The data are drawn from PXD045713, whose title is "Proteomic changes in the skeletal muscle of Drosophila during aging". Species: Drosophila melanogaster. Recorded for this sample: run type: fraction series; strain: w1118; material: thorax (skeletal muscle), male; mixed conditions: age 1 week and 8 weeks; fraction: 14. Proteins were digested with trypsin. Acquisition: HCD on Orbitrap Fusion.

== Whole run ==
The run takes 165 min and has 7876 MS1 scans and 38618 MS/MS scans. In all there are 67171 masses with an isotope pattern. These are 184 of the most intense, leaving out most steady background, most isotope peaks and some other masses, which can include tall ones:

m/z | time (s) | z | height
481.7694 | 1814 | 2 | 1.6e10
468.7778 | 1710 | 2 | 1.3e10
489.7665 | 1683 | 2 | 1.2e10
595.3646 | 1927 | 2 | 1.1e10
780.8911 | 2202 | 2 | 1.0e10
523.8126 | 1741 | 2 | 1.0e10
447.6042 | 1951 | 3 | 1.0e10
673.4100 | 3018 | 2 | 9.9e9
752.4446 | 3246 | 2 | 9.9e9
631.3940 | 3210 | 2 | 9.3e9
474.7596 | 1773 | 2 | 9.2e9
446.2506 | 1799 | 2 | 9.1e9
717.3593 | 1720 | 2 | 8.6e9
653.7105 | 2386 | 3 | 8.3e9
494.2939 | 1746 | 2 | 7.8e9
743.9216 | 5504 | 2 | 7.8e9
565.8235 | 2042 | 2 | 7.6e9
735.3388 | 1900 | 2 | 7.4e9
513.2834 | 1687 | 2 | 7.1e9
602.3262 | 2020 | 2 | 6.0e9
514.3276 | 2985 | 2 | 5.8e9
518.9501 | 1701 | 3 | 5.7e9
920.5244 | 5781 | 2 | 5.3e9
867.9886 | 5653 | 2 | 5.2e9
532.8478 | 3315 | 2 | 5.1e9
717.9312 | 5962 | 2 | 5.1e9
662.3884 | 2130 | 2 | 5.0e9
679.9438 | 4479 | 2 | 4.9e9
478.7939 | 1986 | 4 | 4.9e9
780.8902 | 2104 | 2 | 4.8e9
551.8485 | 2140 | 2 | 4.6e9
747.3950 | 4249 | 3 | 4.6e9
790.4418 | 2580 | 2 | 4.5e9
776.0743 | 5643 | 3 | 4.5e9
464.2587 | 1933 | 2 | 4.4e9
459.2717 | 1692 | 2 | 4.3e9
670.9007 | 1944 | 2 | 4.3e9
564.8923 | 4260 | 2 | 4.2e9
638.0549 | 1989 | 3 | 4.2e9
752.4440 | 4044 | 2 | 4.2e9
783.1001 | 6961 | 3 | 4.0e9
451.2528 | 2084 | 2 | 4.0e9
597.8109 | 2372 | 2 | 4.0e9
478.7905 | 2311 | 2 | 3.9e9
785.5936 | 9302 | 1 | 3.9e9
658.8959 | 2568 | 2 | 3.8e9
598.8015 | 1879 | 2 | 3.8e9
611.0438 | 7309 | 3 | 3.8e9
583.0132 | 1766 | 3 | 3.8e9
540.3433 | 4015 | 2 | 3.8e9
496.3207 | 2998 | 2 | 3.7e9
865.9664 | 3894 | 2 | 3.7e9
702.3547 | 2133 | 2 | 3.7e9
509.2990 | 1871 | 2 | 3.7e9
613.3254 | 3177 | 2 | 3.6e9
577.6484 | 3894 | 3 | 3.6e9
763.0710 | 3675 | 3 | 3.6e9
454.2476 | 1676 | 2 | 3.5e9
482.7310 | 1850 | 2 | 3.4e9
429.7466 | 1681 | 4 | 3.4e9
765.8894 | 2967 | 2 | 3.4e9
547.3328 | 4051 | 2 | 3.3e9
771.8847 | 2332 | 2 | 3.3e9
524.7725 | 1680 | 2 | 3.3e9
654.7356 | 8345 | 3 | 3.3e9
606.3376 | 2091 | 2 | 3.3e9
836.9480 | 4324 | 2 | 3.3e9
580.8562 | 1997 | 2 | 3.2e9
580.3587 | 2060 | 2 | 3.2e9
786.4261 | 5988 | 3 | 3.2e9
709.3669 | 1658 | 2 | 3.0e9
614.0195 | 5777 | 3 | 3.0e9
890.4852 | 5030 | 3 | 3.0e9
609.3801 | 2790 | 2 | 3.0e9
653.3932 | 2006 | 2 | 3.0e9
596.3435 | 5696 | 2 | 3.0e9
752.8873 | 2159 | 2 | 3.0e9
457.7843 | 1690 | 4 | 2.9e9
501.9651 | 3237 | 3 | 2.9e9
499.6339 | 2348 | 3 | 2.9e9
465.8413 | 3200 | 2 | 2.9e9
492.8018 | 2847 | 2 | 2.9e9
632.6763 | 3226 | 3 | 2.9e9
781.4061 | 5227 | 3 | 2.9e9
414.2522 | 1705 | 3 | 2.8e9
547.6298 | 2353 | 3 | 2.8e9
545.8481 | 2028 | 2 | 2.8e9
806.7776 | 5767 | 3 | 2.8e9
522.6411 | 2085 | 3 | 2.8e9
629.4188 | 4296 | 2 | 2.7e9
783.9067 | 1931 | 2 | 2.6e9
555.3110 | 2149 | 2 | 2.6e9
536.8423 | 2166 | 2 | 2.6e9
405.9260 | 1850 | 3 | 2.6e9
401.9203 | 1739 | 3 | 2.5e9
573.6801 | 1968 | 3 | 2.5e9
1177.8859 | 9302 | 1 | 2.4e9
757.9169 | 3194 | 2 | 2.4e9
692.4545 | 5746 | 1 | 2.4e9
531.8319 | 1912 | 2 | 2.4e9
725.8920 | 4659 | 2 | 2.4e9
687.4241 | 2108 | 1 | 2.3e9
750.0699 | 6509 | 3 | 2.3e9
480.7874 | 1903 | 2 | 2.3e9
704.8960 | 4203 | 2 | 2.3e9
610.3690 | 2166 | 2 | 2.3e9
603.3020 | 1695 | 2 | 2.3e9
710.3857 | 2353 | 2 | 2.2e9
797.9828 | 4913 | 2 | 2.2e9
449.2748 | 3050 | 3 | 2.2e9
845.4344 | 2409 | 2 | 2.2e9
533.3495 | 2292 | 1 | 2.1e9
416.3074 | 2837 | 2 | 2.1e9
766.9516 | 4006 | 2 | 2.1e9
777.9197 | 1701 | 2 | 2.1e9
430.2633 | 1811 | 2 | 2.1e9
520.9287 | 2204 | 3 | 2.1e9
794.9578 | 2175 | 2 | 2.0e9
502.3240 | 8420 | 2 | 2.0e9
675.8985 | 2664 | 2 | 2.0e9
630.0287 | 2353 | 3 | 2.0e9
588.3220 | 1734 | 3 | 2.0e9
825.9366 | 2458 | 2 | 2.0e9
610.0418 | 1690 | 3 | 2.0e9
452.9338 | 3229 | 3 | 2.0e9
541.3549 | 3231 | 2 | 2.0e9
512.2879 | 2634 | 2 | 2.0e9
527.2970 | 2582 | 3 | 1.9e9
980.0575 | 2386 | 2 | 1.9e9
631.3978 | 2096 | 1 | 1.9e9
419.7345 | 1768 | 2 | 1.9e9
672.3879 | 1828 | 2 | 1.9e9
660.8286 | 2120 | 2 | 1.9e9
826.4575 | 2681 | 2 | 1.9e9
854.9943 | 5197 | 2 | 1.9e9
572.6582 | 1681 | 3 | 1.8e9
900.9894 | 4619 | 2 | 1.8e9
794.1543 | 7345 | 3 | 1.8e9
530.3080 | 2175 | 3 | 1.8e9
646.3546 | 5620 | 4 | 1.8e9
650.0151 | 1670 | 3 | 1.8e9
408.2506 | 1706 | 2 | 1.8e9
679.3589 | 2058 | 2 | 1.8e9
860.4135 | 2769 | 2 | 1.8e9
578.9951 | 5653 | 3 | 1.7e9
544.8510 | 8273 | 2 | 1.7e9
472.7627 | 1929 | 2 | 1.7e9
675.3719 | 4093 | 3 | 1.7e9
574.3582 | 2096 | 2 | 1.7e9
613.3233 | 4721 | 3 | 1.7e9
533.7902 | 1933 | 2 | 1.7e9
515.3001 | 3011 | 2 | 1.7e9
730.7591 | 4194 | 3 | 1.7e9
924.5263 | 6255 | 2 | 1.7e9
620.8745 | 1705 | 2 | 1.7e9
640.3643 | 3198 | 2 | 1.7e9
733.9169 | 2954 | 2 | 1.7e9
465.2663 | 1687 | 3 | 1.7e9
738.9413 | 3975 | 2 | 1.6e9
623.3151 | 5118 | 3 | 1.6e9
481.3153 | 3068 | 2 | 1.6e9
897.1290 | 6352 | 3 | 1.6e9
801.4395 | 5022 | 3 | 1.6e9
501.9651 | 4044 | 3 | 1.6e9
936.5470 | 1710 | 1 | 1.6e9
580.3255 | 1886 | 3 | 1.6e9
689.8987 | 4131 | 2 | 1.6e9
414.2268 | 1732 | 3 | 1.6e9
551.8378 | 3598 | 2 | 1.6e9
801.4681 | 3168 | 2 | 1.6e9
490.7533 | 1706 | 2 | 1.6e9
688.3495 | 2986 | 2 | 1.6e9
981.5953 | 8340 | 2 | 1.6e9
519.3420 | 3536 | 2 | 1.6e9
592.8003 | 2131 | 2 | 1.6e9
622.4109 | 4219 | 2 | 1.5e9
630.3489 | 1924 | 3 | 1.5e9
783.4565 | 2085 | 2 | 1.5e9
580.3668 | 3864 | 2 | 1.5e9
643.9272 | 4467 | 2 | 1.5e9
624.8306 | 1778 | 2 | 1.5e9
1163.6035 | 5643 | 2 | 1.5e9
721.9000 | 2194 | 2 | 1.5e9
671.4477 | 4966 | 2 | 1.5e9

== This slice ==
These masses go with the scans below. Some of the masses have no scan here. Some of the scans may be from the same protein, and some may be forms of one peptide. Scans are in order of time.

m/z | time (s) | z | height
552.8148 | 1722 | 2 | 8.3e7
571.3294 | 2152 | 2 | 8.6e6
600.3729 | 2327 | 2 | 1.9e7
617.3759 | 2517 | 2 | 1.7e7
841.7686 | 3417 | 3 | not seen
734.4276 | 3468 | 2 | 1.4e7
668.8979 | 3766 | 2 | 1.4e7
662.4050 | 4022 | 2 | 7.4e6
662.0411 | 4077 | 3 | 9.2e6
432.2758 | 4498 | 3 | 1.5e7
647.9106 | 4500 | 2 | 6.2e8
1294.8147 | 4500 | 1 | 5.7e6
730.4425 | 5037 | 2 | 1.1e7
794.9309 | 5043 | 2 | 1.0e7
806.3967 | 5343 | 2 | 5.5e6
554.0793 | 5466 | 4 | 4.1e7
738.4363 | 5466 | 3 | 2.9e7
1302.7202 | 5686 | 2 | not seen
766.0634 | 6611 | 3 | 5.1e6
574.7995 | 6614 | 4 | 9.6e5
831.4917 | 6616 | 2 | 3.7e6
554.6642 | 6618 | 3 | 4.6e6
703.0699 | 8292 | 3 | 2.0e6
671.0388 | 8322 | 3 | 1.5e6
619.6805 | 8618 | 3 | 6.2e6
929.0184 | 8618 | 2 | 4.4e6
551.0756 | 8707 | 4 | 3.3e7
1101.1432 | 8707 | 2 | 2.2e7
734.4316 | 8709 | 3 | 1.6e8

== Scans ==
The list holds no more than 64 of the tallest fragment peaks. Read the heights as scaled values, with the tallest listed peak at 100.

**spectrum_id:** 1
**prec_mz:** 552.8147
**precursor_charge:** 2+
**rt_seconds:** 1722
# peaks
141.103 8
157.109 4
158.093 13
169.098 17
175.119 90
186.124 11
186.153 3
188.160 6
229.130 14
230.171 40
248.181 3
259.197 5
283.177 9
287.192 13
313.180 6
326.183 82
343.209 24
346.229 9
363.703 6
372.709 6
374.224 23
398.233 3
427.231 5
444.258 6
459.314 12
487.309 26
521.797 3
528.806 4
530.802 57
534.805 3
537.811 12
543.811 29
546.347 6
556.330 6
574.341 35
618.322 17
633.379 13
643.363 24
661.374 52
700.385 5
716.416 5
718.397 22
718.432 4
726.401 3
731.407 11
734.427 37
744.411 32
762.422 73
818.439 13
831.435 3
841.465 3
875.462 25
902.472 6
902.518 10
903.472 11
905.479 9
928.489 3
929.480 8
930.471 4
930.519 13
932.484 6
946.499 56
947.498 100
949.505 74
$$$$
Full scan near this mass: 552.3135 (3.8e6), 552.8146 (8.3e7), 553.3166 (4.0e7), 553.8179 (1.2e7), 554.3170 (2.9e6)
Fragment annotation: 175.119 = y1+ +R; 343.209 = y3+ +PA; 444.258 = y4+ +T; 618.322 = y6+ +SS; 731.407 = y7+ +L; 818.439 = y8+ +S; 287.192 = b1+ +[TMT6plex]-G; 374.224 = b2+ +S; 487.309 = b3+ +L; 574.341 = b4+ +S; 661.374 = b5+ +S; 762.422 = b6+ +T; 930.519 = b8+ +PA; 157.109 = y1-H2O+; 158.093 = y1-NH3+; 229.130 = y2-NH3+; 326.183 = y3-NH3+; 427.231 = y4-NH3+; 556.330 = b4-H2O+; 643.363 = b5-H2O+; 744.411 = b6-H2O+; 841.465 = b7-H2O+; 259.197 = a1+; 346.229 = a2+; 459.314 = a3+; 546.347 = a4+; 633.379 = a5+; 734.427 = a6+; 902.518 = a8+; 543.811 = p-H2O++; 141.103 = internal PA-CO; 169.098 = internal PA; 230.171 = intact tag
Sequences that fit:
* [TMT6plex]-GSLSSTPAR [very strong]
From: Ensconsin, isoform F (ens, A8JNK1)

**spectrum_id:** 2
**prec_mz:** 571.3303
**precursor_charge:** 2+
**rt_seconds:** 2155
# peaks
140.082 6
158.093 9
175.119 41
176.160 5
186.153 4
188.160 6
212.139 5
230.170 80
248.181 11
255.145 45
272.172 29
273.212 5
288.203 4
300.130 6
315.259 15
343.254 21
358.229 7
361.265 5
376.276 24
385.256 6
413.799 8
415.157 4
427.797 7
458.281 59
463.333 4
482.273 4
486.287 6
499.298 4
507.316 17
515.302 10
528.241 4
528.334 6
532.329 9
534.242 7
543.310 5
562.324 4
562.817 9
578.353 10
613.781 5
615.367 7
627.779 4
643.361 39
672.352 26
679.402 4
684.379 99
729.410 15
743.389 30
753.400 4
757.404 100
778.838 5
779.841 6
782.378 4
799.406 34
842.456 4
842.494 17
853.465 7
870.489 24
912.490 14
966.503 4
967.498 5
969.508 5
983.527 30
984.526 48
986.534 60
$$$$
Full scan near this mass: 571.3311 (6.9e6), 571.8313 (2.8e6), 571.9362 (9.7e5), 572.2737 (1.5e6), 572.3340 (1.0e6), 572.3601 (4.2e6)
Fragment annotation: 175.119 = y1+ +R; 272.172 = y2+ +P; 385.256 = y3+ +I; 499.298 = y4+ +N; 684.379 = y6+ +GQ; 799.406 = y7+ +D; 343.254 = b1+ +[TMT6plex]-L; 458.281 = b2+ +D; 515.302 = b3+ +G; 643.361 = b4+ +Q; 757.404 = b5+ +N; 870.489 = b6+ +I; 158.093 = y1-NH3+; 255.145 = y2-NH3+; 482.273 = y4-NH3+; 782.378 = y7-NH3+; 853.465 = b6-NH3+; 315.259 = a1+; 615.367 = a4+; 729.410 = a5+; 842.494 = a6+; 562.324 = p-H2O++; 562.817 = p-NH3++; 300.130 = internal GQN; 415.157 = internal DGQN; 230.170 = intact tag
Sequences that fit:
* [TMT6plex]-LDGQNIPR [very strong]
From: LD12611p (CG5340, Q86B83)

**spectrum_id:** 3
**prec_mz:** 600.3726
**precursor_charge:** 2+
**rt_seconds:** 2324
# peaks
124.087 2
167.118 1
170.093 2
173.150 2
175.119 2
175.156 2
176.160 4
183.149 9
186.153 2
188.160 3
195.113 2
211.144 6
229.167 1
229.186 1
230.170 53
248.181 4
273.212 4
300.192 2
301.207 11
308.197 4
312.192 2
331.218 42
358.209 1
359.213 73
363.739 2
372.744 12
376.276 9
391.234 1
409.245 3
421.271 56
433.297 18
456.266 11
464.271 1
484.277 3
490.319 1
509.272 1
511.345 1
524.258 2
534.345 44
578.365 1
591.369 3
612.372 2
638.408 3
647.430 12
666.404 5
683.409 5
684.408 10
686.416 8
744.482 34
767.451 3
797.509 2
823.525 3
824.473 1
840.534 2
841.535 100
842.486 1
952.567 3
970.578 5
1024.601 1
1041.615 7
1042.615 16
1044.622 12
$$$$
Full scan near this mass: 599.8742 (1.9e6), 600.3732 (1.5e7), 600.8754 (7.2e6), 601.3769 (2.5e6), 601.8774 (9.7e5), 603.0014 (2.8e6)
Fragment annotation: 376.276 = y1+ +K[TMT6plex]; 433.297 = y2+ +G; 534.345 = y3+ +T; 647.430 = y4+ +I; 744.482 = y5+ +P; 372.744 = y5++; 841.535 = y6+ +P; 421.271 = y6++; 359.213 = b1+ +[TMT6plex]-E; 456.266 = b2+ +P; 666.404 = b4+ +PI; 767.451 = b5+ +T; 824.473 = b6+ +G; 363.739 = y5-H2O++; 823.525 = y6-H2O+; 331.218 = a1+; 638.408 = a4+; 591.369 = p-H2O++; 167.118 = internal PP-CO; 183.149 = internal PI-CO; 195.113 = internal PP; 211.144 = internal PI; 308.197 = internal PPI; 312.192 = internal PIT; 409.245 = internal PPIT; 230.170 = intact tag
Sequences that fit:
* [TMT6plex]-EPPITGK[TMT6plex] [very strong]
From: non-specific serine/threonine protein kinase (SRPK, A0A6M3Q7C8)

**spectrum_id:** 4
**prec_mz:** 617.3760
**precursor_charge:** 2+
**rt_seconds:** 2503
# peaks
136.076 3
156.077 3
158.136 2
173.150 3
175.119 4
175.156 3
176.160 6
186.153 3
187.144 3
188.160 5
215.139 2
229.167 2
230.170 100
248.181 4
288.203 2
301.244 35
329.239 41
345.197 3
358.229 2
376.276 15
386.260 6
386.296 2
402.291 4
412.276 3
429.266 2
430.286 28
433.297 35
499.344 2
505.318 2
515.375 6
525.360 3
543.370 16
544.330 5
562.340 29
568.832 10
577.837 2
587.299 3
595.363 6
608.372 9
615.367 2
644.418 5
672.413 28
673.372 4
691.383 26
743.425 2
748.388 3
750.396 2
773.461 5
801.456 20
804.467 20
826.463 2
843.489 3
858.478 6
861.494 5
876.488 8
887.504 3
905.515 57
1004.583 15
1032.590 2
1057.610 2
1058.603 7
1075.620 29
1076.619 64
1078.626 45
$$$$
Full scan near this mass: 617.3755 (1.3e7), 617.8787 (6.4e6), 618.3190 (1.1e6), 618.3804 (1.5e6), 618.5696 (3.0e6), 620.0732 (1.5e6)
Fragment annotation: 376.276 = y1+ +K[TMT6plex]; 433.297 = y2+ +G; 562.340 = y3+ +E; 691.383 = y4+ +E; 804.467 = y5+ +L; 905.515 = y6+ +T; 329.239 = b1+ +[TMT6plex]-V; 430.286 = b2+ +T; 543.370 = b3+ +L; 672.413 = b4+ +E; 801.456 = b5+ +E; 858.478 = b6+ +G; 544.330 = y3-H2O+; 673.372 = y4-H2O+; 887.504 = y6-H2O+; 412.276 = b2-H2O+; 525.360 = b3-H2O+; 301.244 = a1+; 402.291 = a2+; 515.375 = a3+; 644.418 = a4+; 773.461 = a5+; 608.372 = p-H2O++; 187.144 = internal TL-CO; 215.139 = internal TL; 230.170 = intact tag
Sequences that fit:
* [TMT6plex]-VTLEEGK[TMT6plex] [very strong]
From: Probable glutamine--tRNA ligase (GlnRS, Q9Y105)

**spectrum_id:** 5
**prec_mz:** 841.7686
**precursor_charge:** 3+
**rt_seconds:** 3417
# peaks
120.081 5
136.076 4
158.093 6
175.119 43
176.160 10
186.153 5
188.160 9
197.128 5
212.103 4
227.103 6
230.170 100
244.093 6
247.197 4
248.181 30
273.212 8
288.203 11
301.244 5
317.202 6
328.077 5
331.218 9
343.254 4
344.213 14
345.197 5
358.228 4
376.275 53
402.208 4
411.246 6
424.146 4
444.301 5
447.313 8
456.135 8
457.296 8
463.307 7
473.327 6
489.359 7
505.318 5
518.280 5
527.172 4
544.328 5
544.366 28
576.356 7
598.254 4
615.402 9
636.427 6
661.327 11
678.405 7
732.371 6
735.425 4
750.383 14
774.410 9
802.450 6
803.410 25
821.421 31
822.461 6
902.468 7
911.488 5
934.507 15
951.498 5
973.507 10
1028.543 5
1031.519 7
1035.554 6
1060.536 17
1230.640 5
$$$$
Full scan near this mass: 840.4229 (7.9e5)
Fragment annotation: 175.119 = y1+ +R; 661.327 = y6+; 774.410 = y7+ +I; 902.468 = y8+ +Q; 973.507 = y9+ +A; 1060.536 = y10+ +S; 1230.640 = y12+ +GL; 317.202 = b1+ +[TMT6plex]-S; 750.383 = b6+; 821.421 = b7+ +A; 934.507 = b8+ +L; 1035.554 = b9+ +T; 158.093 = y1-NH3+; 732.371 = b6-H2O+; 803.410 = b7-H2O+; 230.170 = intact tag
Sequences that fit:
* [TMT6plex]-STSSGTALTGNSGLSAQISVNADR [very strong]
From: E3 ubiquitin-protein ligase hyd (hyd, P51592)

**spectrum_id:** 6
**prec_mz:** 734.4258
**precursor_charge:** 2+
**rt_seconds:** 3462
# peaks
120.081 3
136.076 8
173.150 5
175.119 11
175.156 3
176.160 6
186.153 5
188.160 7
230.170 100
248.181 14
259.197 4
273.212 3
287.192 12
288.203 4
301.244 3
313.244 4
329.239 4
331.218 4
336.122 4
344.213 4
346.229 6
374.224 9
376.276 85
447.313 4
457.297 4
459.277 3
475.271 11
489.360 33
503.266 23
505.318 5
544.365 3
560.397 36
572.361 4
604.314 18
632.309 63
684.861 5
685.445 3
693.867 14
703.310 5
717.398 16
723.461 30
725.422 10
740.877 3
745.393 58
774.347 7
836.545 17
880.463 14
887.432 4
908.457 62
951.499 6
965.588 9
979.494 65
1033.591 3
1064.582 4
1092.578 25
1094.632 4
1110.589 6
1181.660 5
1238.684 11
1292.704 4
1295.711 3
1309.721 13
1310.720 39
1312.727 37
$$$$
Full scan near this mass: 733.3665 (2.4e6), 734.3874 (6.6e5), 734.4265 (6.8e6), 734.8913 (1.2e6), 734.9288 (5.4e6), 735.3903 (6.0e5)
Fragment annotation: 376.276 = y1+ +K[TMT6plex]; 489.360 = y2+ +I; 560.397 = y3+ +A; 723.461 = y4+ +Y; 836.545 = y5+ +L; 965.588 = y6+ +E; 1094.632 = y7+ +E; 1181.660 = y8+ +S; 287.192 = b1+ +[TMT6plex]-G; 374.224 = b2+ +S; 503.266 = b3+ +E; 632.309 = b4+ +E; 745.393 = b5+ +L; 908.457 = b6+ +Y; 979.494 = b7+ +A; 1092.578 = b8+ +I; 259.197 = a1+; 346.229 = a2+; 475.271 = a3+; 604.314 = a4+; 717.398 = a5+; 880.463 = a6+; 951.499 = a7+; 1064.582 = a8+; 725.422 = p-H2O++; 136.076 = imm Y; 230.170 = intact tag
Sequences that fit:
* [TMT6plex]-GSEELYAIK[TMT6plex] [very strong]
From: Protein kinase C, brain isozyme (Pkc53E, P05130)

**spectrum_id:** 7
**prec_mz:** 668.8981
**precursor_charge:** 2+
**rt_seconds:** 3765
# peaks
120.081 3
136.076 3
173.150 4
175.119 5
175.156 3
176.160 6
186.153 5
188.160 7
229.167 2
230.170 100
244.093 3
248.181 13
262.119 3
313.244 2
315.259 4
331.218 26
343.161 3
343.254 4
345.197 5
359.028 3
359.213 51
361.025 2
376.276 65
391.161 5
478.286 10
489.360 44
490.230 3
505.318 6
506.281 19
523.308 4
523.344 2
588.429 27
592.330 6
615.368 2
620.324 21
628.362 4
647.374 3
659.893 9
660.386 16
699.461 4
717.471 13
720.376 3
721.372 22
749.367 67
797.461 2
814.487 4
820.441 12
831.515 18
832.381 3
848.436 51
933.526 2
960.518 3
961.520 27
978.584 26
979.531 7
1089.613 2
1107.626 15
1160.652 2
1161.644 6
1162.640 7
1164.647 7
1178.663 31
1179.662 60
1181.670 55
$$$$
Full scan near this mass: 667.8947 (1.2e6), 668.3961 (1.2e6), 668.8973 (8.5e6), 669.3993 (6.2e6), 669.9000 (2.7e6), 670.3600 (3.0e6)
Fragment annotation: 376.276 = y1+ +K[TMT6plex]; 489.360 = y2+ +L; 588.429 = y3+ +V; 717.471 = y4+ +E; 831.515 = y5+ +N; 978.584 = y6+ +F; 359.213 = b1+ +[TMT6plex]-E; 506.281 = b2+ +F; 620.324 = b3+ +N; 749.367 = b4+ +E; 848.436 = b5+ +V; 961.520 = b6+ +L; 699.461 = y4-H2O+; 814.487 = y5-NH3+; 331.218 = a1+; 478.286 = a2+; 592.330 = a3+; 721.372 = a4+; 820.441 = a5+; 933.526 = a6+; 659.893 = p-H2O++; 660.386 = p-NH3++; 244.093 = internal NE; 262.119 = internal FN; 343.161 = internal NEV; 391.161 = internal FNE; 490.230 = internal FNEV; 120.081 = imm F; 230.170 = intact tag
Sequences that fit:
* [TMT6plex]-EFNEVLK[TMT6plex] [very strong]
From: Protein windbeutel (wbl, O44342)

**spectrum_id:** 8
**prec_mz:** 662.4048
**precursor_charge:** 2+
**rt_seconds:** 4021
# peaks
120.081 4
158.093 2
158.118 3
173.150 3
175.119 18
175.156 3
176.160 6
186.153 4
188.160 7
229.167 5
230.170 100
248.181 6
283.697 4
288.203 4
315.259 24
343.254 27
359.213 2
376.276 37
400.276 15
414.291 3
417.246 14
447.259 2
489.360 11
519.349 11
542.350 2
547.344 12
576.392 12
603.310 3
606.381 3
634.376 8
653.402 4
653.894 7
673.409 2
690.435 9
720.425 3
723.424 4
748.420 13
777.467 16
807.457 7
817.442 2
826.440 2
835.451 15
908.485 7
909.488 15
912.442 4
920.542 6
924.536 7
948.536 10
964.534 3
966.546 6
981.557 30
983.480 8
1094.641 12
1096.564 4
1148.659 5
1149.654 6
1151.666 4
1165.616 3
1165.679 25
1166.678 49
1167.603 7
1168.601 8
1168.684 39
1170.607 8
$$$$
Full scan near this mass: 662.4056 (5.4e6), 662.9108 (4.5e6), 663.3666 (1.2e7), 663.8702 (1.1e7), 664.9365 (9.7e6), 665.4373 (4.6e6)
Fragment annotation: 376.276 = y1+ +K[TMT6plex]; 489.360 = y2+ +L; 576.392 = y3+ +S; 690.435 = y4+ +N; 777.467 = y5+ +S; 924.536 = y6+ +F; 981.557 = y7+ +G; 343.254 = b1+ +[TMT6plex]-L; 400.276 = b2+ +G; 547.344 = b3+ +F; 634.376 = b4+ +S; 748.420 = b5+ +N; 835.451 = b6+ +S; 948.536 = b7+ +L; 673.409 = y4-NH3+; 964.534 = y7-NH3+; 817.442 = b6-H2O+; 315.259 = a1+; 519.349 = a3+; 606.381 = a4+; 720.425 = a5+; 807.457 = a6+; 920.542 = a7+; 653.402 = p-H2O++; 653.894 = p-NH3++; 120.081 = imm F; 230.170 = intact tag
Sequences that fit:
* [TMT6plex]-LGFSNSLK[TMT6plex] [very strong]
From: E3 ubiquitin-protein ligase hyd (hyd, P51592)

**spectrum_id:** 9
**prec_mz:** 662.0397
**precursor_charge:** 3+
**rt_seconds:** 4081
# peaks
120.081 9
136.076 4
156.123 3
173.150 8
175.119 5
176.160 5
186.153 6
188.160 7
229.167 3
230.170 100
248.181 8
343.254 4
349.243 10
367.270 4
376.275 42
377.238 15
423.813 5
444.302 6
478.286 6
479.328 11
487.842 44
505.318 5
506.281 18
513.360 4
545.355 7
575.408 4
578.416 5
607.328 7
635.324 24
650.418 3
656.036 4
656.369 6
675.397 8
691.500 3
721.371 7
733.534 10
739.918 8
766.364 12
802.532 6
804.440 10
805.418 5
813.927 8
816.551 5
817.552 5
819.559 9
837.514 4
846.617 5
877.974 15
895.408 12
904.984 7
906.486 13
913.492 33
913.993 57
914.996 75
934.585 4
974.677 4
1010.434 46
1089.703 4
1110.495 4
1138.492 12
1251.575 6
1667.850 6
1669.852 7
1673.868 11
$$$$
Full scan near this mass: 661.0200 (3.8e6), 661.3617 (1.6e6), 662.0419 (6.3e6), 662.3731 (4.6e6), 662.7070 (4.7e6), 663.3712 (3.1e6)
Fragment annotation: 376.275 = y1+ +K[TMT6plex]; 733.534 = y2+ +K[TMT6plex]; 367.270 = y2++; 846.617 = y3+ +L; 423.813 = y3++; 974.677 = y4+ +Q; 487.842 = y4++; 1089.703 = y5+ +D; 545.355 = y5++; 675.397 = y7++ +ME; 739.918 = y8++ +E; 804.440 = y9++ +E; 377.238 = b1+ +[TMT6plex]-F; 506.281 = b2+ +E; 635.324 = b3+ +E; 766.364 = b4+ +M; 895.408 = b5+ +E; 1010.434 = b6+ +D; 1138.492 = b7+ +Q; 1251.575 = b8+ +L; 479.328 = y4-NH3++; 349.243 = a1+; 478.286 = a2+; 607.328 = a3+; 1110.495 = a7+; 656.036 = p-H2O+++; 656.369 = p-NH3+++; 120.081 = imm F; 230.170 = intact tag
Sequences that fit:
* [TMT6plex]-FEEMEDQLK[TMT6plex]K[TMT6plex] [very strong]
From: LD29322p (Dmel\CG8507, Q9VH64)

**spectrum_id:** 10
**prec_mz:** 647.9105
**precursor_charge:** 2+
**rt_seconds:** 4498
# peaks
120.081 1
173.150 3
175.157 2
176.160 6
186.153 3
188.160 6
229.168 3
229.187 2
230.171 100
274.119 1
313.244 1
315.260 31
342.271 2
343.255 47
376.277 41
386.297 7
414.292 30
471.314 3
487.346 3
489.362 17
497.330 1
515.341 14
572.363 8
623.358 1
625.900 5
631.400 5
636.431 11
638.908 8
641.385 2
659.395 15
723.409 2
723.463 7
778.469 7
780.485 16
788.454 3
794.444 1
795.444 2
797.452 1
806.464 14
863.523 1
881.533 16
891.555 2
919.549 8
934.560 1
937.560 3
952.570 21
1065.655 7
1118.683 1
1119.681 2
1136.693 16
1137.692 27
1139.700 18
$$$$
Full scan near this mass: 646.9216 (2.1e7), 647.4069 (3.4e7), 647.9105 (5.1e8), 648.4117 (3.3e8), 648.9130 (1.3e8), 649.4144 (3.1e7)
Fragment annotation: 376.277 = y1+ +K[TMT6plex]; 489.362 = y2+ +L; 636.431 = y3+ +F; 723.463 = y4+ +S; 780.485 = y5+ +G; 881.533 = y6+ +T; 952.570 = y7+ +A; 343.255 = b1+ +[TMT6plex]-L; 414.292 = b2+ +A; 515.341 = b3+ +T; 572.363 = b4+ +G; 659.395 = b5+ +S; 806.464 = b6+ +F; 919.549 = b7+ +L; 863.523 = y6-H2O+; 934.560 = y7-H2O+; 497.330 = b3-H2O+; 641.385 = b5-H2O+; 788.454 = b6-H2O+; 315.260 = a1+; 386.297 = a2+; 487.346 = a3+; 631.400 = a5+; 778.469 = a6+; 891.555 = a7+; 638.908 = p-H2O++; 120.081 = imm F; 230.171 = intact tag
Sequences that fit:
* [TMT6plex]-LATGSFLK[TMT6plex] [very strong]
From: Bifunctional phosphoribosylaminoimidazole carboxylase/phosphoribosylaminoimidazole succinocarboxamide synthetase (Paics, Q9I7S8)

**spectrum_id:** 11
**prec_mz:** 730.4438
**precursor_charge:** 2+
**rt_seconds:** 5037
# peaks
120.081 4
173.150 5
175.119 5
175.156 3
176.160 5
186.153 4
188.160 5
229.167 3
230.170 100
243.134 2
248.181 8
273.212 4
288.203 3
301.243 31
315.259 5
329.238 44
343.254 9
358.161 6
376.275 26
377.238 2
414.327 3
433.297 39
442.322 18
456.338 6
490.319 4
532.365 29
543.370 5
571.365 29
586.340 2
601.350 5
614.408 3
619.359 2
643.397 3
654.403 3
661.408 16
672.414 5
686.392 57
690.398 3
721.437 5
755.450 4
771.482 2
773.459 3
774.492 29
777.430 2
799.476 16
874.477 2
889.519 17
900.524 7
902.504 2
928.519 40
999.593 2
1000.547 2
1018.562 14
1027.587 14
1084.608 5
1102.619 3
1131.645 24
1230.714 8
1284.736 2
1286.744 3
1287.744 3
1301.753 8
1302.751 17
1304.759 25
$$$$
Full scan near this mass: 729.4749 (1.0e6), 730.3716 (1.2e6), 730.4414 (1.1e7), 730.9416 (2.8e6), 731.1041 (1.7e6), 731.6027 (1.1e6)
Fragment annotation: 376.275 = y1+ +K[TMT6plex]; 433.297 = y2+ +G; 532.365 = y3+ +V; 661.408 = y4+ +E; 774.492 = y5+ +L; 889.519 = y6+ +D; 1018.562 = y7+ +E; 1131.645 = y8+ +L; 329.238 = b1+ +[TMT6plex]-V; 442.322 = b2+ +L; 571.365 = b3+ +E; 686.392 = b4+ +D; 799.476 = b5+ +L; 928.519 = b6+ +E; 1027.587 = b7+ +V; 1084.608 = b8+ +G; 643.397 = y4-H2O+; 1000.547 = y7-H2O+; 301.243 = a1+; 414.327 = a2+; 543.370 = a3+; 771.482 = a5+; 900.524 = a6+; 999.593 = a7+; 721.437 = p-H2O++; 243.134 = internal LE; 358.161 = internal LED; 230.170 = intact tag
Sequences that fit:
* [TMT6plex]-VLEDLEVGK[TMT6plex] [very strong]
From: Probable cytochrome P450 4s3 (Cyp4s3, Q9VXY0)

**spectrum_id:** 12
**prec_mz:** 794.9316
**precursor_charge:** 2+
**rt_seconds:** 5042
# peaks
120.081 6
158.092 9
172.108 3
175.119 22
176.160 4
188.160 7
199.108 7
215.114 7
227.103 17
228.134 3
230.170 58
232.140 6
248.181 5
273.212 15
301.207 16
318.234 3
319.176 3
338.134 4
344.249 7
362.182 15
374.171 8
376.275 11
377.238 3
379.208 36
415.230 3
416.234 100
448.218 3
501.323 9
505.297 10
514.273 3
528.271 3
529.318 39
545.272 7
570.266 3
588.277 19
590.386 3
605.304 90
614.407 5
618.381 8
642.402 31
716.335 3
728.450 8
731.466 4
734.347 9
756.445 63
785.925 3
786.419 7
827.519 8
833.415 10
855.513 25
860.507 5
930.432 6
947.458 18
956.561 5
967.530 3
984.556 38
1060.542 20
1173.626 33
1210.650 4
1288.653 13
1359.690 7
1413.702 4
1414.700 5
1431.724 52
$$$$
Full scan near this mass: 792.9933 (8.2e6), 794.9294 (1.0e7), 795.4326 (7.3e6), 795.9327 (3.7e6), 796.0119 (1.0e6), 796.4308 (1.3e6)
Fragment annotation: 175.119 = y1+ +R; 232.140 = y2+ +G; 379.208 = y3+ +F; 605.304 = y5+ +PE; 734.347 = y6+ +E; 833.415 = y7+ +V; 947.458 = y8+ +N; 1060.542 = y9+ +L; 1173.626 = y10+ +I; 1288.653 = y11+ +D; 301.207 = b1+ +[TMT6plex]-A; 416.234 = b2+ +D; 529.318 = b3+ +I; 642.402 = b4+ +L; 756.445 = b5+ +N; 855.513 = b6+ +V; 984.556 = b7+ +E; 1210.650 = b9+ +PE; 158.092 = y1-NH3+; 215.114 = y2-NH3+; 362.182 = y3-NH3+; 588.277 = y5-NH3+; 716.335 = y6-H2O+; 930.432 = y8-NH3+; 967.530 = b7-NH3+; 273.212 = a1+; 501.323 = a3+; 614.407 = a4+; 728.450 = a5+; 827.519 = a6+; 956.561 = a7+; 785.925 = p-H2O++; 786.419 = p-NH3++; 199.108 = internal EP-CO; 227.103 = internal EP; 228.134 = internal LN; 374.171 = internal PEF; 120.081 = imm F; 230.170 = intact tag
Sequences that fit:
* [TMT6plex]-ADILNVEPEFGR [very strong]
From: IP07207p (CG31659-RA, C6SUT7)

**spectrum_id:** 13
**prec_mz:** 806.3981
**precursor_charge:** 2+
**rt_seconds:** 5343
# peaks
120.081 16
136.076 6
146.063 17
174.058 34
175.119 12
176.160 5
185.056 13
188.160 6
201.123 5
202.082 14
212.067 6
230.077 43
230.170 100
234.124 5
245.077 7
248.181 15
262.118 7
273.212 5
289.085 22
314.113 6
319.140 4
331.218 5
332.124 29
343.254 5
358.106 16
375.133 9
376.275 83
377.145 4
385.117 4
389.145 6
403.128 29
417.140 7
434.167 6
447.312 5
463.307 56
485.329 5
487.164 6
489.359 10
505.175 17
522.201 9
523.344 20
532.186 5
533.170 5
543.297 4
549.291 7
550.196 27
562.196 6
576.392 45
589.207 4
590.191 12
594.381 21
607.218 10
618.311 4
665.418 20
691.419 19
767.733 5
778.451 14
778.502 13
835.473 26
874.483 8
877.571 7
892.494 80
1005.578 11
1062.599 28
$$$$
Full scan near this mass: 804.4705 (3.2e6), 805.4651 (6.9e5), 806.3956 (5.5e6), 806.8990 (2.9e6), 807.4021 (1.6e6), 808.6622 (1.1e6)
Fragment annotation: 376.275 = y1+ +K[TMT6plex]; 463.307 = y2+ +S; 576.392 = y3+ +L; 691.419 = y4+ +D; 778.451 = y5+ +S; 835.473 = y6+ +G; 892.494 = y7+ +G; 1005.578 = y8+ +L; 1062.599 = y9+ +G; 174.058 = b1+ +[Acetyl]-M; 289.085 = b2+ +D; 403.128 = b3+ +N; 550.196 = b4+ +F; 607.218 = b5+ +G; 874.483 = y7-H2O+; 385.117 = b3-H2O+; 532.186 = b4-H2O+; 533.170 = b4-NH3+; 589.207 = b5-H2O+; 590.191 = b5-NH3+; 146.063 = a1+; 375.133 = a3+; 522.201 = a4+; 201.123 = internal LS; 202.082 = internal GGS; 230.077 = internal DN; 234.124 = internal NF-CO; 262.118 = internal NF; 319.140 = internal NFG; 377.145 = internal DNF; 434.167 = internal DNFG; 120.081 = imm F; 230.170 = intact tag
Sequences that fit:
* [Acetyl]-MDNFGLGGSDLSK[TMT6plex] [very strong]
From: GH08677p (nmd, Q9VL02)

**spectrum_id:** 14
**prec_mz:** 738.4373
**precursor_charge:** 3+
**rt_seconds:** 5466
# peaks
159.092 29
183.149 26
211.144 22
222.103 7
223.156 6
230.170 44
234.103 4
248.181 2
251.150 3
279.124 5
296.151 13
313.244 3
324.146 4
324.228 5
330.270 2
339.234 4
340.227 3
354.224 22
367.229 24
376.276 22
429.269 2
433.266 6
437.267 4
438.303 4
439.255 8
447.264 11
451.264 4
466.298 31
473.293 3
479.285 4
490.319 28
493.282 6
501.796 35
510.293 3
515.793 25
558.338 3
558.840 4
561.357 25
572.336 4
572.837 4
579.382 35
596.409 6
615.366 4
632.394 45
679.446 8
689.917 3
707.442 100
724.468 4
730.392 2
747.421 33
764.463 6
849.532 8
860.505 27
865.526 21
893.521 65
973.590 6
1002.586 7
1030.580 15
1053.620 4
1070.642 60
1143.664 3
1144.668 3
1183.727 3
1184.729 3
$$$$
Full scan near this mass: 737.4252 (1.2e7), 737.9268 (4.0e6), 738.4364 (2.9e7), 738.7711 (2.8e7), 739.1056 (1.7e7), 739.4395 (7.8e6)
Fragment annotation: 376.276 = y1+ +K[TMT6plex]; 490.319 = y2+ +N; 561.357 = y3+ +A; 632.394 = y4+ +A; 747.421 = y5+ +D; 860.505 = y6+ +I; 973.590 = y7+ +I; 1070.642 = y8+ +P; 1183.727 = y9+ +I; 367.229 = b1+ +[TMT6plex]-H; 466.298 = b2+ +V; 579.382 = b3+ +L; 707.442 = b4+ +Q; 354.224 = b4++; 893.521 = b5+ +W; 447.264 = b5++; 1030.580 = b6+ +H; 515.793 = b6++; 1143.664 = b7+ +I; 572.336 = b7++; 473.293 = y2-NH3+; 615.366 = y4-NH3+; 730.392 = y5-NH3+; 1053.620 = y8-NH3+; 339.234 = a1+; 438.303 = a2+; 679.446 = a4+; 865.526 = a5+; 1002.586 = a6+; 183.149 = internal IP-CO; 211.144 = internal IP; 223.156 = internal HI-CO; 251.150 = internal HI; 296.151 = internal WH-CO; 324.146 = internal WH; 324.228 = internal IPI; 439.255 = internal PIID; 510.293 = internal PIIDA; 159.092 = imm W; 230.170 = intact tag; 572.837 = b7++ M+1; 1144.668 = b7+ M+1; 1184.729 = y9+ M+1
Sequences that fit:
* [TMT6plex]-HVLQWHIPIIDAANK[TMT6plex] [very strong]
From: Coatomer subunit delta (deltaCOP, Q9W555)

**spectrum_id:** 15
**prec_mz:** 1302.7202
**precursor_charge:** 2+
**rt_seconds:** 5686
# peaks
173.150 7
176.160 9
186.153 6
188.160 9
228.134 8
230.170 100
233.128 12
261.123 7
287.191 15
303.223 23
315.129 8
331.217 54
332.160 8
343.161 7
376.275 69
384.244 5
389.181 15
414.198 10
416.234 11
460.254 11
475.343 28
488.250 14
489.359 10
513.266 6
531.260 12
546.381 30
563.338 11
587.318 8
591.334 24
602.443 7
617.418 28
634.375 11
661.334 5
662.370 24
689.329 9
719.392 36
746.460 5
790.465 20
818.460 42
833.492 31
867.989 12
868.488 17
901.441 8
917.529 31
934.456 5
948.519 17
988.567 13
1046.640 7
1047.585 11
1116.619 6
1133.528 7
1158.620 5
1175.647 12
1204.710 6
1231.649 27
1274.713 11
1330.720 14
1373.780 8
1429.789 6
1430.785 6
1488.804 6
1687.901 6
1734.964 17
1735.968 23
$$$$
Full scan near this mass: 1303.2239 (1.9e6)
Fragment annotation: 376.275 = y1+ +K[TMT6plex]; 475.343 = y2+ +V; 546.381 = y3+ +A; 617.418 = y4+ +A; 746.460 = y5+ +E; 833.492 = y6+ +S; 948.519 = y7+ +D; 1047.585 = y8+ +V; 1175.647 = y9+ +Q; 1274.713 = y10+ +V; 1373.780 = y11+ +V; 1488.804 = y12+ +D; 1687.901 = y14+ +AQ; 331.217 = b1+ +[TMT6plex]-T; 591.334 = b3+ +PY; 662.370 = b4+ +A; 719.392 = b5+ +G; 818.460 = b6+ +V; 917.529 = b7+ +V; 988.567 = b8+ +A; 1116.619 = b9+ +Q; 1231.649 = b10+ +D; 1330.720 = b11+ +V; 1429.789 = b12+ +V; 1158.620 = y9-NH3+; 303.223 = a1+; 563.338 = a3+; 634.375 = a4+; 790.465 = a6+; 228.134 = internal VQ; 233.128 = internal PY-CO; 261.123 = internal PY; 315.129 = internal AQD; 332.160 = internal PYA; 343.161 = internal QDV; 389.181 = internal PYAG; 414.198 = internal VAQD; 488.250 = internal PYAGV; 587.318 = internal PYAGVV; 230.170 = intact tag; 1430.785 = b12+ M+1
Sequences that fit:
* [TMT6plex]-TPYAGVVAQDVVQVDSEAAVK[TMT6plex] [very strong]
From: Coatomer subunit delta (deltaCOP, Q9W555)

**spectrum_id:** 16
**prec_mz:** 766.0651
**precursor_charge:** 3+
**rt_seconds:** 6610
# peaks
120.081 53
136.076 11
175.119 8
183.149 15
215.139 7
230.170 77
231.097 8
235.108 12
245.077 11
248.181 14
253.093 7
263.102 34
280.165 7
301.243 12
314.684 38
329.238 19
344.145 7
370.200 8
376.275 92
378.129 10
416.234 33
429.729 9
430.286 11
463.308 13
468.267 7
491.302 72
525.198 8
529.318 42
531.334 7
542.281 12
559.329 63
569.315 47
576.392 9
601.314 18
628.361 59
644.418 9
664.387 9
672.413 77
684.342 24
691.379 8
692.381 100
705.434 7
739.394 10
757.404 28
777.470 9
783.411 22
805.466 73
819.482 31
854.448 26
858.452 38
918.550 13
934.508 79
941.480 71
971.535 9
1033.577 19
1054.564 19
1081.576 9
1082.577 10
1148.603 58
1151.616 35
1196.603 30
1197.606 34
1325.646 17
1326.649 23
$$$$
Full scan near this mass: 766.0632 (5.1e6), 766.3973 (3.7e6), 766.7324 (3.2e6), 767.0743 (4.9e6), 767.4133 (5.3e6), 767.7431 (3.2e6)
Fragment annotation: 376.275 = y1+ +K[TMT6plex]; 491.302 = y2+ +D; 628.361 = y3+ +H; 314.684 = y3++; 757.404 = y4+ +E; 858.452 = y5+ +T; 429.729 = y5++; 971.535 = y6+ +I; 329.238 = b1+ +[TMT6plex]-V; 430.286 = b2+ +T; 559.329 = b3+ +E; 672.413 = b4+ +I; 819.482 = b5+ +F; 934.508 = b6+ +D; 1081.576 = b7+ +F; 1196.603 = b8+ +D; 1325.646 = b9+ +E; 739.394 = y4-H2O+; 370.200 = y4-H2O++; 1082.577 = y7-H2O+; 542.281 = y7-NH3++; 301.243 = a1+; 531.334 = a3+; 644.418 = a4+; 215.139 = internal IT; 231.097 = internal TE; 235.108 = internal FD-CO; 245.077 = internal DE; 253.093 = internal HD; 263.102 = internal FD; 378.129 = internal DFD; 525.198 = internal FDFD; 120.081 = imm F; 230.170 = intact tag; 1197.606 = b8+ M+1; 1326.649 = b9+ M+1
Sequences that fit:
* [TMT6plex]-VTEIFDFDEITEHDK[TMT6plex] [very strong]
From: triacylglycerol lipase (bmm, E1JI03)

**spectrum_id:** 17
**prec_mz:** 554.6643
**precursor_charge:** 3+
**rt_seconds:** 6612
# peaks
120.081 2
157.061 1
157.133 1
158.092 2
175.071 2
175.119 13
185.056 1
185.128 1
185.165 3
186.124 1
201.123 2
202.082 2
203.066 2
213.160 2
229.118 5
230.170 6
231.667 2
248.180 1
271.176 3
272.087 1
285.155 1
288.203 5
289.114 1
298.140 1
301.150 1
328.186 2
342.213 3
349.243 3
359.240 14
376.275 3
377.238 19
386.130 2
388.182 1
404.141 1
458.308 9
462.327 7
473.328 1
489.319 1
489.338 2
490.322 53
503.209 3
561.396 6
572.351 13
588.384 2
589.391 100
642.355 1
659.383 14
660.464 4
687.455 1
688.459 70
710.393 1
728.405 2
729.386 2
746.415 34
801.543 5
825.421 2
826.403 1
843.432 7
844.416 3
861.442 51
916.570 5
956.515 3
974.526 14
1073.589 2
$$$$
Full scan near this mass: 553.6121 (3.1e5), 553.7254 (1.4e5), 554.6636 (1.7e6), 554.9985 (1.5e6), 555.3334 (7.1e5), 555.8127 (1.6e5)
Fragment annotation: 175.119 = y1+ +R; 288.203 = y2+ +L; 359.240 = y3+ +A; 458.308 = y4+ +V; 572.351 = y5+ +N; 659.383 = y6+ +S; 746.415 = y7+ +S; 861.442 = y8+ +D; 974.526 = y9+ +I; 1073.589 = y10+ +V; 377.238 = b1+ +[TMT6plex]-F; 490.322 = b2+ +I; 589.391 = b3+ +V; 688.459 = b4+ +V; 801.543 = b5+ +I; 916.570 = b6+ +D; 158.092 = y1-NH3+; 271.176 = y2-NH3+; 342.213 = y3-NH3+; 642.355 = y6-NH3+; 728.405 = y7-H2O+; 729.386 = y7-NH3+; 843.432 = y8-H2O+; 844.416 = y8-NH3+; 956.515 = y9-H2O+; 349.243 = a1+; 462.327 = a2+; 561.396 = a3+; 660.464 = a4+; 157.061 = internal SS-H2O; 157.133 = internal AL-CO; 175.071 = internal SS; 185.056 = internal DS-H2O; 185.128 = internal AL; 185.165 = internal IV-CO; 201.123 = internal ID-CO; 202.082 = internal SN; 203.066 = internal DS; 213.160 = internal IV; 229.118 = internal ID; 285.155 = internal NVA; 289.114 = internal SSN; 301.150 = internal SNV; 328.186 = internal VID; 388.182 = internal SSNV; 404.141 = internal DSSN; 120.081 = imm F; 230.170 = intact tag
Sequences that fit:
* [TMT6plex]-FIVVIDSSNVALR [very strong]
From: Trafficking protein particle complex subunit 2-like protein (CG9067-RA, D3DMJ4)

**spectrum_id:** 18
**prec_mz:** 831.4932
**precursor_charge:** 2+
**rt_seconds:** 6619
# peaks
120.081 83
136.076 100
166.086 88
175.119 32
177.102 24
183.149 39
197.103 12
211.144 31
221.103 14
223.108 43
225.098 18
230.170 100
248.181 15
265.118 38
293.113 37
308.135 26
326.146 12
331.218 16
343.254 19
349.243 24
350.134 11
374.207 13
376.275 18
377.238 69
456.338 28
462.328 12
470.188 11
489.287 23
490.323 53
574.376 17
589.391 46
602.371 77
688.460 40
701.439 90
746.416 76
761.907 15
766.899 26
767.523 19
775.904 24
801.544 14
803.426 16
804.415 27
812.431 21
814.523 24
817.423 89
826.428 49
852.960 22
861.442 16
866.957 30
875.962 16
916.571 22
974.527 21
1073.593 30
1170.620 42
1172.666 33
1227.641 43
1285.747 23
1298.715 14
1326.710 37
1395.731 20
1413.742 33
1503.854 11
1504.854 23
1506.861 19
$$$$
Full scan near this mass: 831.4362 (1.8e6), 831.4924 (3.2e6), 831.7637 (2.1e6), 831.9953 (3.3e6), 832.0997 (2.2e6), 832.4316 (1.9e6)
Same neutral mass as scan 17, at another charge and at about the same time. Recurring here: that scan's b4+, b5+, b6+, y1+, y7+, y8+, y9+ and y10+.
Fragment annotation: 175.119 = y1+ +R; 746.416 = y7+; 861.442 = y8+ +D; 974.527 = y9+ +I; 1073.593 = y10+ +V; 1172.666 = y11+ +V; 1285.747 = y12+ +I; 377.238 = b1+ +[TMT6plex]-F; 490.323 = b2+ +I; 589.391 = b3+ +V; 688.460 = b4+ +V; 801.544 = b5+ +I; 916.571 = b6+ +D; 349.243 = a1+; 462.328 = a2+; 120.081 = imm F; 230.170 = intact tag
Sequences that fit:
* [TMT6plex]-FIVVIDSSNVALR [very strong]
From: Trafficking protein particle complex subunit 2-like protein (CG9067-RA, D3DMJ4)

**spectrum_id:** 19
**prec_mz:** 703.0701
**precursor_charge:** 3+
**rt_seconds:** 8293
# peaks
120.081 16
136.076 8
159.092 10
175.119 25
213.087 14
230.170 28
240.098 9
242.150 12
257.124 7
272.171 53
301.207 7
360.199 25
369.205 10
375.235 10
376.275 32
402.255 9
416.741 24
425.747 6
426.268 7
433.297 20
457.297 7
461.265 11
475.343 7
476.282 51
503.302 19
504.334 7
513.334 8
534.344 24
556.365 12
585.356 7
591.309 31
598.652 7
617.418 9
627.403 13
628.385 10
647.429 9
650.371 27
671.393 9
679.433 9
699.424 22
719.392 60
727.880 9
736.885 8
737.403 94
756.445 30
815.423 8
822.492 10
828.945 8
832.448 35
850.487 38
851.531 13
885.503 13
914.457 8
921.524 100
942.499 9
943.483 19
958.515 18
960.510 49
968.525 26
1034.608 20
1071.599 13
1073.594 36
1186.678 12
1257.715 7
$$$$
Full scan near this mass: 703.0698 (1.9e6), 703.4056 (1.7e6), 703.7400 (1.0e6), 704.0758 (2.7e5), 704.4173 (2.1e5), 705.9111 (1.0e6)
Fragment annotation: 175.119 = y1+ +R; 375.235 = y3+ +SI; 476.282 = y4+ +T; 591.309 = y5+ +D; 832.448 = y7+ +QI; 960.510 = y8+ +Q; 1073.594 = y9+ +L; 1186.678 = y10+ +I; 1257.715 = y11+ +A; 402.255 = b2+ +[TMT6plex]-TA; 503.302 = b3+ +T; 650.371 = b4+ +F; 737.403 = b5+ +S; 850.487 = b6+ +I; 921.524 = b7+ +A; 1034.608 = b8+ +I; 815.423 = y7-NH3+; 942.499 = y8-H2O+; 943.483 = y8-NH3+; 719.392 = b5-H2O+; 822.492 = a6+; 242.150 = internal LQ; 257.124 = internal QQ; 426.268 = internal AILQ; 120.081 = imm F; 230.170 = intact tag
Sequences that fit:
* [TMT6plex]-TATFSIAILQQIDTSIR [very strong]
From: Eukaryotic initiation factor 4A (eIF4A, Q02748)

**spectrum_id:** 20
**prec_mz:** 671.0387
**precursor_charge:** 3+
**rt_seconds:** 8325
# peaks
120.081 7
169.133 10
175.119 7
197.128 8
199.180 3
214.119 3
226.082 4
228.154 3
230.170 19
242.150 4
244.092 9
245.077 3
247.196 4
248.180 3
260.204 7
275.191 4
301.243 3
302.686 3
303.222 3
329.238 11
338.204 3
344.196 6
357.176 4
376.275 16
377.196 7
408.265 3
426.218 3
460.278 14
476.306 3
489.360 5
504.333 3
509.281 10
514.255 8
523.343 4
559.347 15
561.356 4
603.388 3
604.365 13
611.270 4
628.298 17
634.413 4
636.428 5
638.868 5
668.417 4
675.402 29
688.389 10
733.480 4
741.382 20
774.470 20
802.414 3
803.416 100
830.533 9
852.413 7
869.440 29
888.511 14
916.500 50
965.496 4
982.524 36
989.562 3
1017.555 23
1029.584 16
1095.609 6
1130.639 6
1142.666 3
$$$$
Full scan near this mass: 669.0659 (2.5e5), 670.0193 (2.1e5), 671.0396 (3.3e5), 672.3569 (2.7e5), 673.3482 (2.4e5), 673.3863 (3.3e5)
Fragment annotation: 175.119 = y1+ +R; 377.196 = y3+ +AM; 514.255 = y4+ +H; 628.298 = y5+ +N; 741.382 = y6+ +L; 869.440 = y7+ +Q; 982.524 = y8+ +L; 1095.609 = y9+ +I; 329.238 = b1+ +[TMT6plex]-V; 460.278 = b2+ +M; 559.347 = b3+ +V; 688.389 = b4+ +E; 803.416 = b5+ +D; 916.500 = b6+ +L; 1029.584 = b7+ +I; 1142.666 = b8+ +L; 611.270 = y5-NH3+; 852.413 = y7-NH3+; 965.496 = y8-NH3+; 301.243 = a1+; 888.511 = a6+; 242.150 = internal LQ; 245.077 = internal ED; 230.170 = intact tag
Sequences that fit:
* [TMT6plex]-VMVEDLILQLNHAMR [very strong]
From: triacylglycerol lipase (bmm, E1JI03)

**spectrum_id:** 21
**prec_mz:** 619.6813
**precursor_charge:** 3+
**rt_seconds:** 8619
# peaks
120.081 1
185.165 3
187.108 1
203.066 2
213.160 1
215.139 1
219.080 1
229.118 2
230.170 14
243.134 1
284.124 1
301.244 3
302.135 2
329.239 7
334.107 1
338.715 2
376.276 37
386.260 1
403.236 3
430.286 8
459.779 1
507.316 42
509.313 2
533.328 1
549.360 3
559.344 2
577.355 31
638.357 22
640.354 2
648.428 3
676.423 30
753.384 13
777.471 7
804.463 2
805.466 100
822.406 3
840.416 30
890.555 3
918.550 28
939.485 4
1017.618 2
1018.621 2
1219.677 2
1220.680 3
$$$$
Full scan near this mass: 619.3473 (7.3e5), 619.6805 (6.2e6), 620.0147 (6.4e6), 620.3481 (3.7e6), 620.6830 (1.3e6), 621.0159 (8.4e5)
Fragment annotation: 376.276 = y1+ +K[TMT6plex]; 507.316 = y2+ +M; 638.357 = y3+ +M; 753.384 = y4+ +D; 840.416 = y5+ +S; 939.485 = y6+ +V; 329.239 = b1+ +[TMT6plex]-V; 430.286 = b2+ +T; 577.355 = b3+ +F; 676.423 = b4+ +V; 805.466 = b5+ +E; 918.550 = b6+ +L; 1017.618 = b7+ +V; 1219.677 = b9+ +SD; 822.406 = y5-H2O+; 559.344 = b3-H2O+; 301.244 = a1+; 549.360 = a3+; 648.428 = a4+; 777.471 = a5+; 890.555 = a6+; 185.165 = internal LV-CO; 187.108 = internal VS; 203.066 = internal SD; 213.160 = internal LV; 215.139 = internal EL-CO; 229.118 = internal VE; 243.134 = internal EL; 284.124 = internal VSD-H2O; 302.135 = internal VSD; 334.107 = internal SDM; 120.081 = imm F; 230.170 = intact tag; 1018.621 = b7+ M+1
Sequences that fit:
* [TMT6plex]-VTFVELVSDMMK[TMT6plex] [very strong]
From: GDP-mannose 4,6 dehydratase (Gmd, Q9VMW9)

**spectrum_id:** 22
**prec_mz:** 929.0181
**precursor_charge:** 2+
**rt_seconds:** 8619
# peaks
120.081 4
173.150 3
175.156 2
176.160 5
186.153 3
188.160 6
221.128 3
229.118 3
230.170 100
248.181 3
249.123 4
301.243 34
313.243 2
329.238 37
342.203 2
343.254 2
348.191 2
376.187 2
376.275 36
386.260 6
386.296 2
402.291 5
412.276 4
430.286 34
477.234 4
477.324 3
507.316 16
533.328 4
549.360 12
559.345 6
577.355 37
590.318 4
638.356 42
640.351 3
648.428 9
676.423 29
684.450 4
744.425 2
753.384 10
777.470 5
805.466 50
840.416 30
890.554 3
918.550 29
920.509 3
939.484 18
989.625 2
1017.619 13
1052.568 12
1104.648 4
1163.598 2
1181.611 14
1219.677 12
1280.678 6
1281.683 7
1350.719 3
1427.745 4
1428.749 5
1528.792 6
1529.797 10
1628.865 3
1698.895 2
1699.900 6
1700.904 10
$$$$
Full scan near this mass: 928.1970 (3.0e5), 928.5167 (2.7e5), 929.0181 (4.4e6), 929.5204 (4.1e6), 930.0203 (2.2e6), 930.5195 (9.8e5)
Same neutral mass as scan 21, in a different charge state and at about the same time. Shared peaks include that scan's b7+, b9+, y1+, y2+, y3+, y4+, y5+ and y6+.
Fragment annotation: 376.275 = y1+ +K[TMT6plex]; 507.316 = y2+ +M; 638.356 = y3+ +M; 753.384 = y4+ +D; 840.416 = y5+ +S; 939.484 = y6+ +V; 1052.568 = y7+ +L; 1181.611 = y8+ +E; 1280.678 = y9+ +V; 1427.745 = y10+ +F; 1528.792 = y11+ +T; 329.238 = b1+ +[TMT6plex]-V; 430.286 = b2+ +T; 577.355 = b3+ +F; 676.423 = b4+ +V; 805.466 = b5+ +E; 918.550 = b6+ +L; 1017.619 = b7+ +V; 1104.648 = b8+ +S; 1219.677 = b9+ +D; 1350.719 = b10+ +M; 1163.598 = y8-H2O+; 412.276 = b2-H2O+; 559.345 = b3-H2O+; 301.243 = a1+; 402.291 = a2+; 549.360 = a3+; 648.428 = a4+; 777.470 = a5+; 890.554 = a6+; 989.625 = a7+; 920.509 = p-NH3++; 221.128 = internal TF-CO; 229.118 = internal VE; 249.123 = internal TF; 342.203 = internal VEL; 348.191 = internal TFV; 376.187 = internal FVE; 477.234 = internal TFVE; 120.081 = imm F; 230.170 = intact tag; 1281.683 = y9+ M+1; 1428.749 = y10+ M+1; 1529.797 = y11+ M+1
Sequences that fit:
* [TMT6plex]-VTFVELVSDMMK[TMT6plex] [very strong]
From: GDP-mannose 4,6 dehydratase (Gmd, Q9VMW9)

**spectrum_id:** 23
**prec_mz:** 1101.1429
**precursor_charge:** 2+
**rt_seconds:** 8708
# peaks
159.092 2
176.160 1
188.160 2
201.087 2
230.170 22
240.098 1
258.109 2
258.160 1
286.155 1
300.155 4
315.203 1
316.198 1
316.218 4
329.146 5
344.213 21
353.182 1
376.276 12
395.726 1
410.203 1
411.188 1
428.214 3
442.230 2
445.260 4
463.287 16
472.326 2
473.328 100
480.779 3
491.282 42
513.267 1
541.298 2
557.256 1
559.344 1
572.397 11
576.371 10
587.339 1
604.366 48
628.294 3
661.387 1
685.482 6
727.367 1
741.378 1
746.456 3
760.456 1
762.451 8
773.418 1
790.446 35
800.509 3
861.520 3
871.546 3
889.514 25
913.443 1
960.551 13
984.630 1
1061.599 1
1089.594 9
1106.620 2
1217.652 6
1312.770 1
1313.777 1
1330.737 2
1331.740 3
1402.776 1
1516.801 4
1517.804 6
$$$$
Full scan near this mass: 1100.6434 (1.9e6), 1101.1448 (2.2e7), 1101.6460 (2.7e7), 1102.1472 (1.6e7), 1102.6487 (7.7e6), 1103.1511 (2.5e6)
Fragment annotation: 376.276 = y1+ +K[TMT6plex]; 473.328 = y2+ +P; 572.397 = y3+ +V; 685.482 = y4+ +I; 800.509 = y5+ +D; 871.546 = y6+ +A; 984.630 = y7+ +L; 1312.770 = y10+ +AEQ; 344.213 = b1+ +[TMT6plex]-N; 491.282 = b2+ +F; 604.366 = b3+ +I; 790.446 = b4+ +W; 889.514 = b5+ +V; 960.551 = b6+ +A; 1089.594 = b7+ +E; 1217.652 = b8+ +Q; 1330.737 = b9+ +L; 1516.801 = b11+ +AD; 587.339 = b3-NH3+; 773.418 = b4-NH3+; 316.218 = a1+; 463.287 = a2+; 576.371 = a3+; 762.451 = a4+; 861.520 = a5+; 1061.599 = a7+; 201.087 = internal AE; 240.098 = internal EQ-H2O; 258.109 = internal EQ; 258.160 = internal WV-CO; 286.155 = internal WV; 300.155 = internal VAE; 329.146 = internal AEQ; 428.214 = internal VAEQ; 442.230 = internal AEQL; 159.092 = imm W; 230.170 = intact tag; 1313.777 = y10+ M+1; 1331.740 = b9+ M+1; 1517.804 = b11+ M+1
Sequences that fit:
* [TMT6plex]-NFIWVAEQLADIVPK[TMT6plex] [very strong]
From: Bifunctional phosphoribosylaminoimidazole carboxylase/phosphoribosylaminoimidazole succinocarboxamide synthetase (Paics, Q9I7S8)

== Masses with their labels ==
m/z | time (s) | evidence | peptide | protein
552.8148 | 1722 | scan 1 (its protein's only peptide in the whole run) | [TMT6plex]-GSLSSTPAR | ens (rests on one peptide)
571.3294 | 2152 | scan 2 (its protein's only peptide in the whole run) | [TMT6plex]-LDGQNIPR | LD12611p (Q86B83) (rests on one peptide)
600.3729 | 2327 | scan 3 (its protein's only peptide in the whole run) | [TMT6plex]-EPPITGK[TMT6plex] | SRPK (rests on one peptide)
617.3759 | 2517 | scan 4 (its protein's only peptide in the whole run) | [TMT6plex]-VTLEEGK[TMT6plex] | GlnRS (rests on one peptide)
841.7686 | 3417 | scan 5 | [TMT6plex]-STSSGTALTGNSGLSAQISVNADR | hyd
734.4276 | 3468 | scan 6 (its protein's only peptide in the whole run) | [TMT6plex]-GSEELYAIK[TMT6plex] | Pkc53E (rests on one peptide)
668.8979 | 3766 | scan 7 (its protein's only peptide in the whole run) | [TMT6plex]-EFNEVLK[TMT6plex] | wbl (rests on one peptide)
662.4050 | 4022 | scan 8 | [TMT6plex]-LGFSNSLK[TMT6plex] | hyd
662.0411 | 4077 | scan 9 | [TMT6plex]-FEEMEDQLK[TMT6plex]K[TMT6plex] | LD29322p (Q9VH64)
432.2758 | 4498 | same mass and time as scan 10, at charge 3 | [TMT6plex]-LATGSFLK[TMT6plex] | Paics
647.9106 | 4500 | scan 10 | [TMT6plex]-LATGSFLK[TMT6plex] | Paics
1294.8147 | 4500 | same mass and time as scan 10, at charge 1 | [TMT6plex]-LATGSFLK[TMT6plex] | Paics
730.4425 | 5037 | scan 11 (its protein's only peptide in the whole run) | [TMT6plex]-VLEDLEVGK[TMT6plex] | Cyp4s3 (rests on one peptide)
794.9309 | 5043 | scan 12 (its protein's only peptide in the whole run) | [TMT6plex]-ADILNVEPEFGR | IP07207p (C6SUT7) (rests on one peptide)
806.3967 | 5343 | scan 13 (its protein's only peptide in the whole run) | [Acetyl]-MDNFGLGGSDLSK[TMT6plex] | nmd (rests on one peptide)
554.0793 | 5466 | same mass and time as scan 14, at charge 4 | [TMT6plex]-HVLQWHIPIIDAANK[TMT6plex] | deltaCOP
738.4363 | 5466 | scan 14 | [TMT6plex]-HVLQWHIPIIDAANK[TMT6plex] | deltaCOP
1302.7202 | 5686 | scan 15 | [TMT6plex]-TPYAGVVAQDVVQVDSEAAVK[TMT6plex] | deltaCOP
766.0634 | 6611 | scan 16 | [TMT6plex]-VTEIFDFDEITEHDK[TMT6plex] | bmm
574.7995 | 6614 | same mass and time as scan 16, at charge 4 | [TMT6plex]-VTEIFDFDEITEHDK[TMT6plex] | bmm
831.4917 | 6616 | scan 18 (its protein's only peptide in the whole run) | [TMT6plex]-FIVVIDSSNVALR | Trafficking protein particle complex subunit 2-like protein (D3DMJ4) (rests on one peptide)
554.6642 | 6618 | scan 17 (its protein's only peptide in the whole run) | [TMT6plex]-FIVVIDSSNVALR | Trafficking protein particle complex subunit 2-like protein (D3DMJ4) (rests on one peptide)
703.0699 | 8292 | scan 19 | [TMT6plex]-TATFSIAILQQIDTSIR | eIF4A
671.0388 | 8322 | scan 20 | [TMT6plex]-VMVEDLILQLNHAMR | bmm
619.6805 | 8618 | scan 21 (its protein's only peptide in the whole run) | [TMT6plex]-VTFVELVSDMMK[TMT6plex] | Gmd (rests on one peptide)
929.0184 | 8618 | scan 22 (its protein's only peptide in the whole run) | [TMT6plex]-VTFVELVSDMMK[TMT6plex] | Gmd (rests on one peptide)
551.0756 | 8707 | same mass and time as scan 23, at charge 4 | [TMT6plex]-NFIWVAEQLADIVPK[TMT6plex] | Paics
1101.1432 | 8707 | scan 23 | [TMT6plex]-NFIWVAEQLADIVPK[TMT6plex] | Paics
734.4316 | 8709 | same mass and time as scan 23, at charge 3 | [TMT6plex]-NFIWVAEQLADIVPK[TMT6plex] | Paics

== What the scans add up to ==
- Scans 5 and 8: 2 peptides of E3 ubiquitin-protein ligase hyd (hyd, P51592). These scans cover residues 280-303 and 2106-2113 of its 2885 residues.
- Scans 10 and 23: 2 peptides of Bifunctional phosphoribosylaminoimidazole carboxylase/phosphoribosylaminoimidazole succinocarboxamide synthetase (Paics, Q9I7S8). These scans cover residues 108-115 and 252-266 of its 429 residues.
- Scans 14 and 15: 2 peptides of Coatomer subunit delta (deltaCOP, Q9W555). These scans cover residues 456-470 and 497-517 of its 532 residues.
- Scans 16 and 20: 2 peptides of triacylglycerol lipase (bmm, E1JI03). These scans cover residues 351-365 and 443-457 of its 553 residues.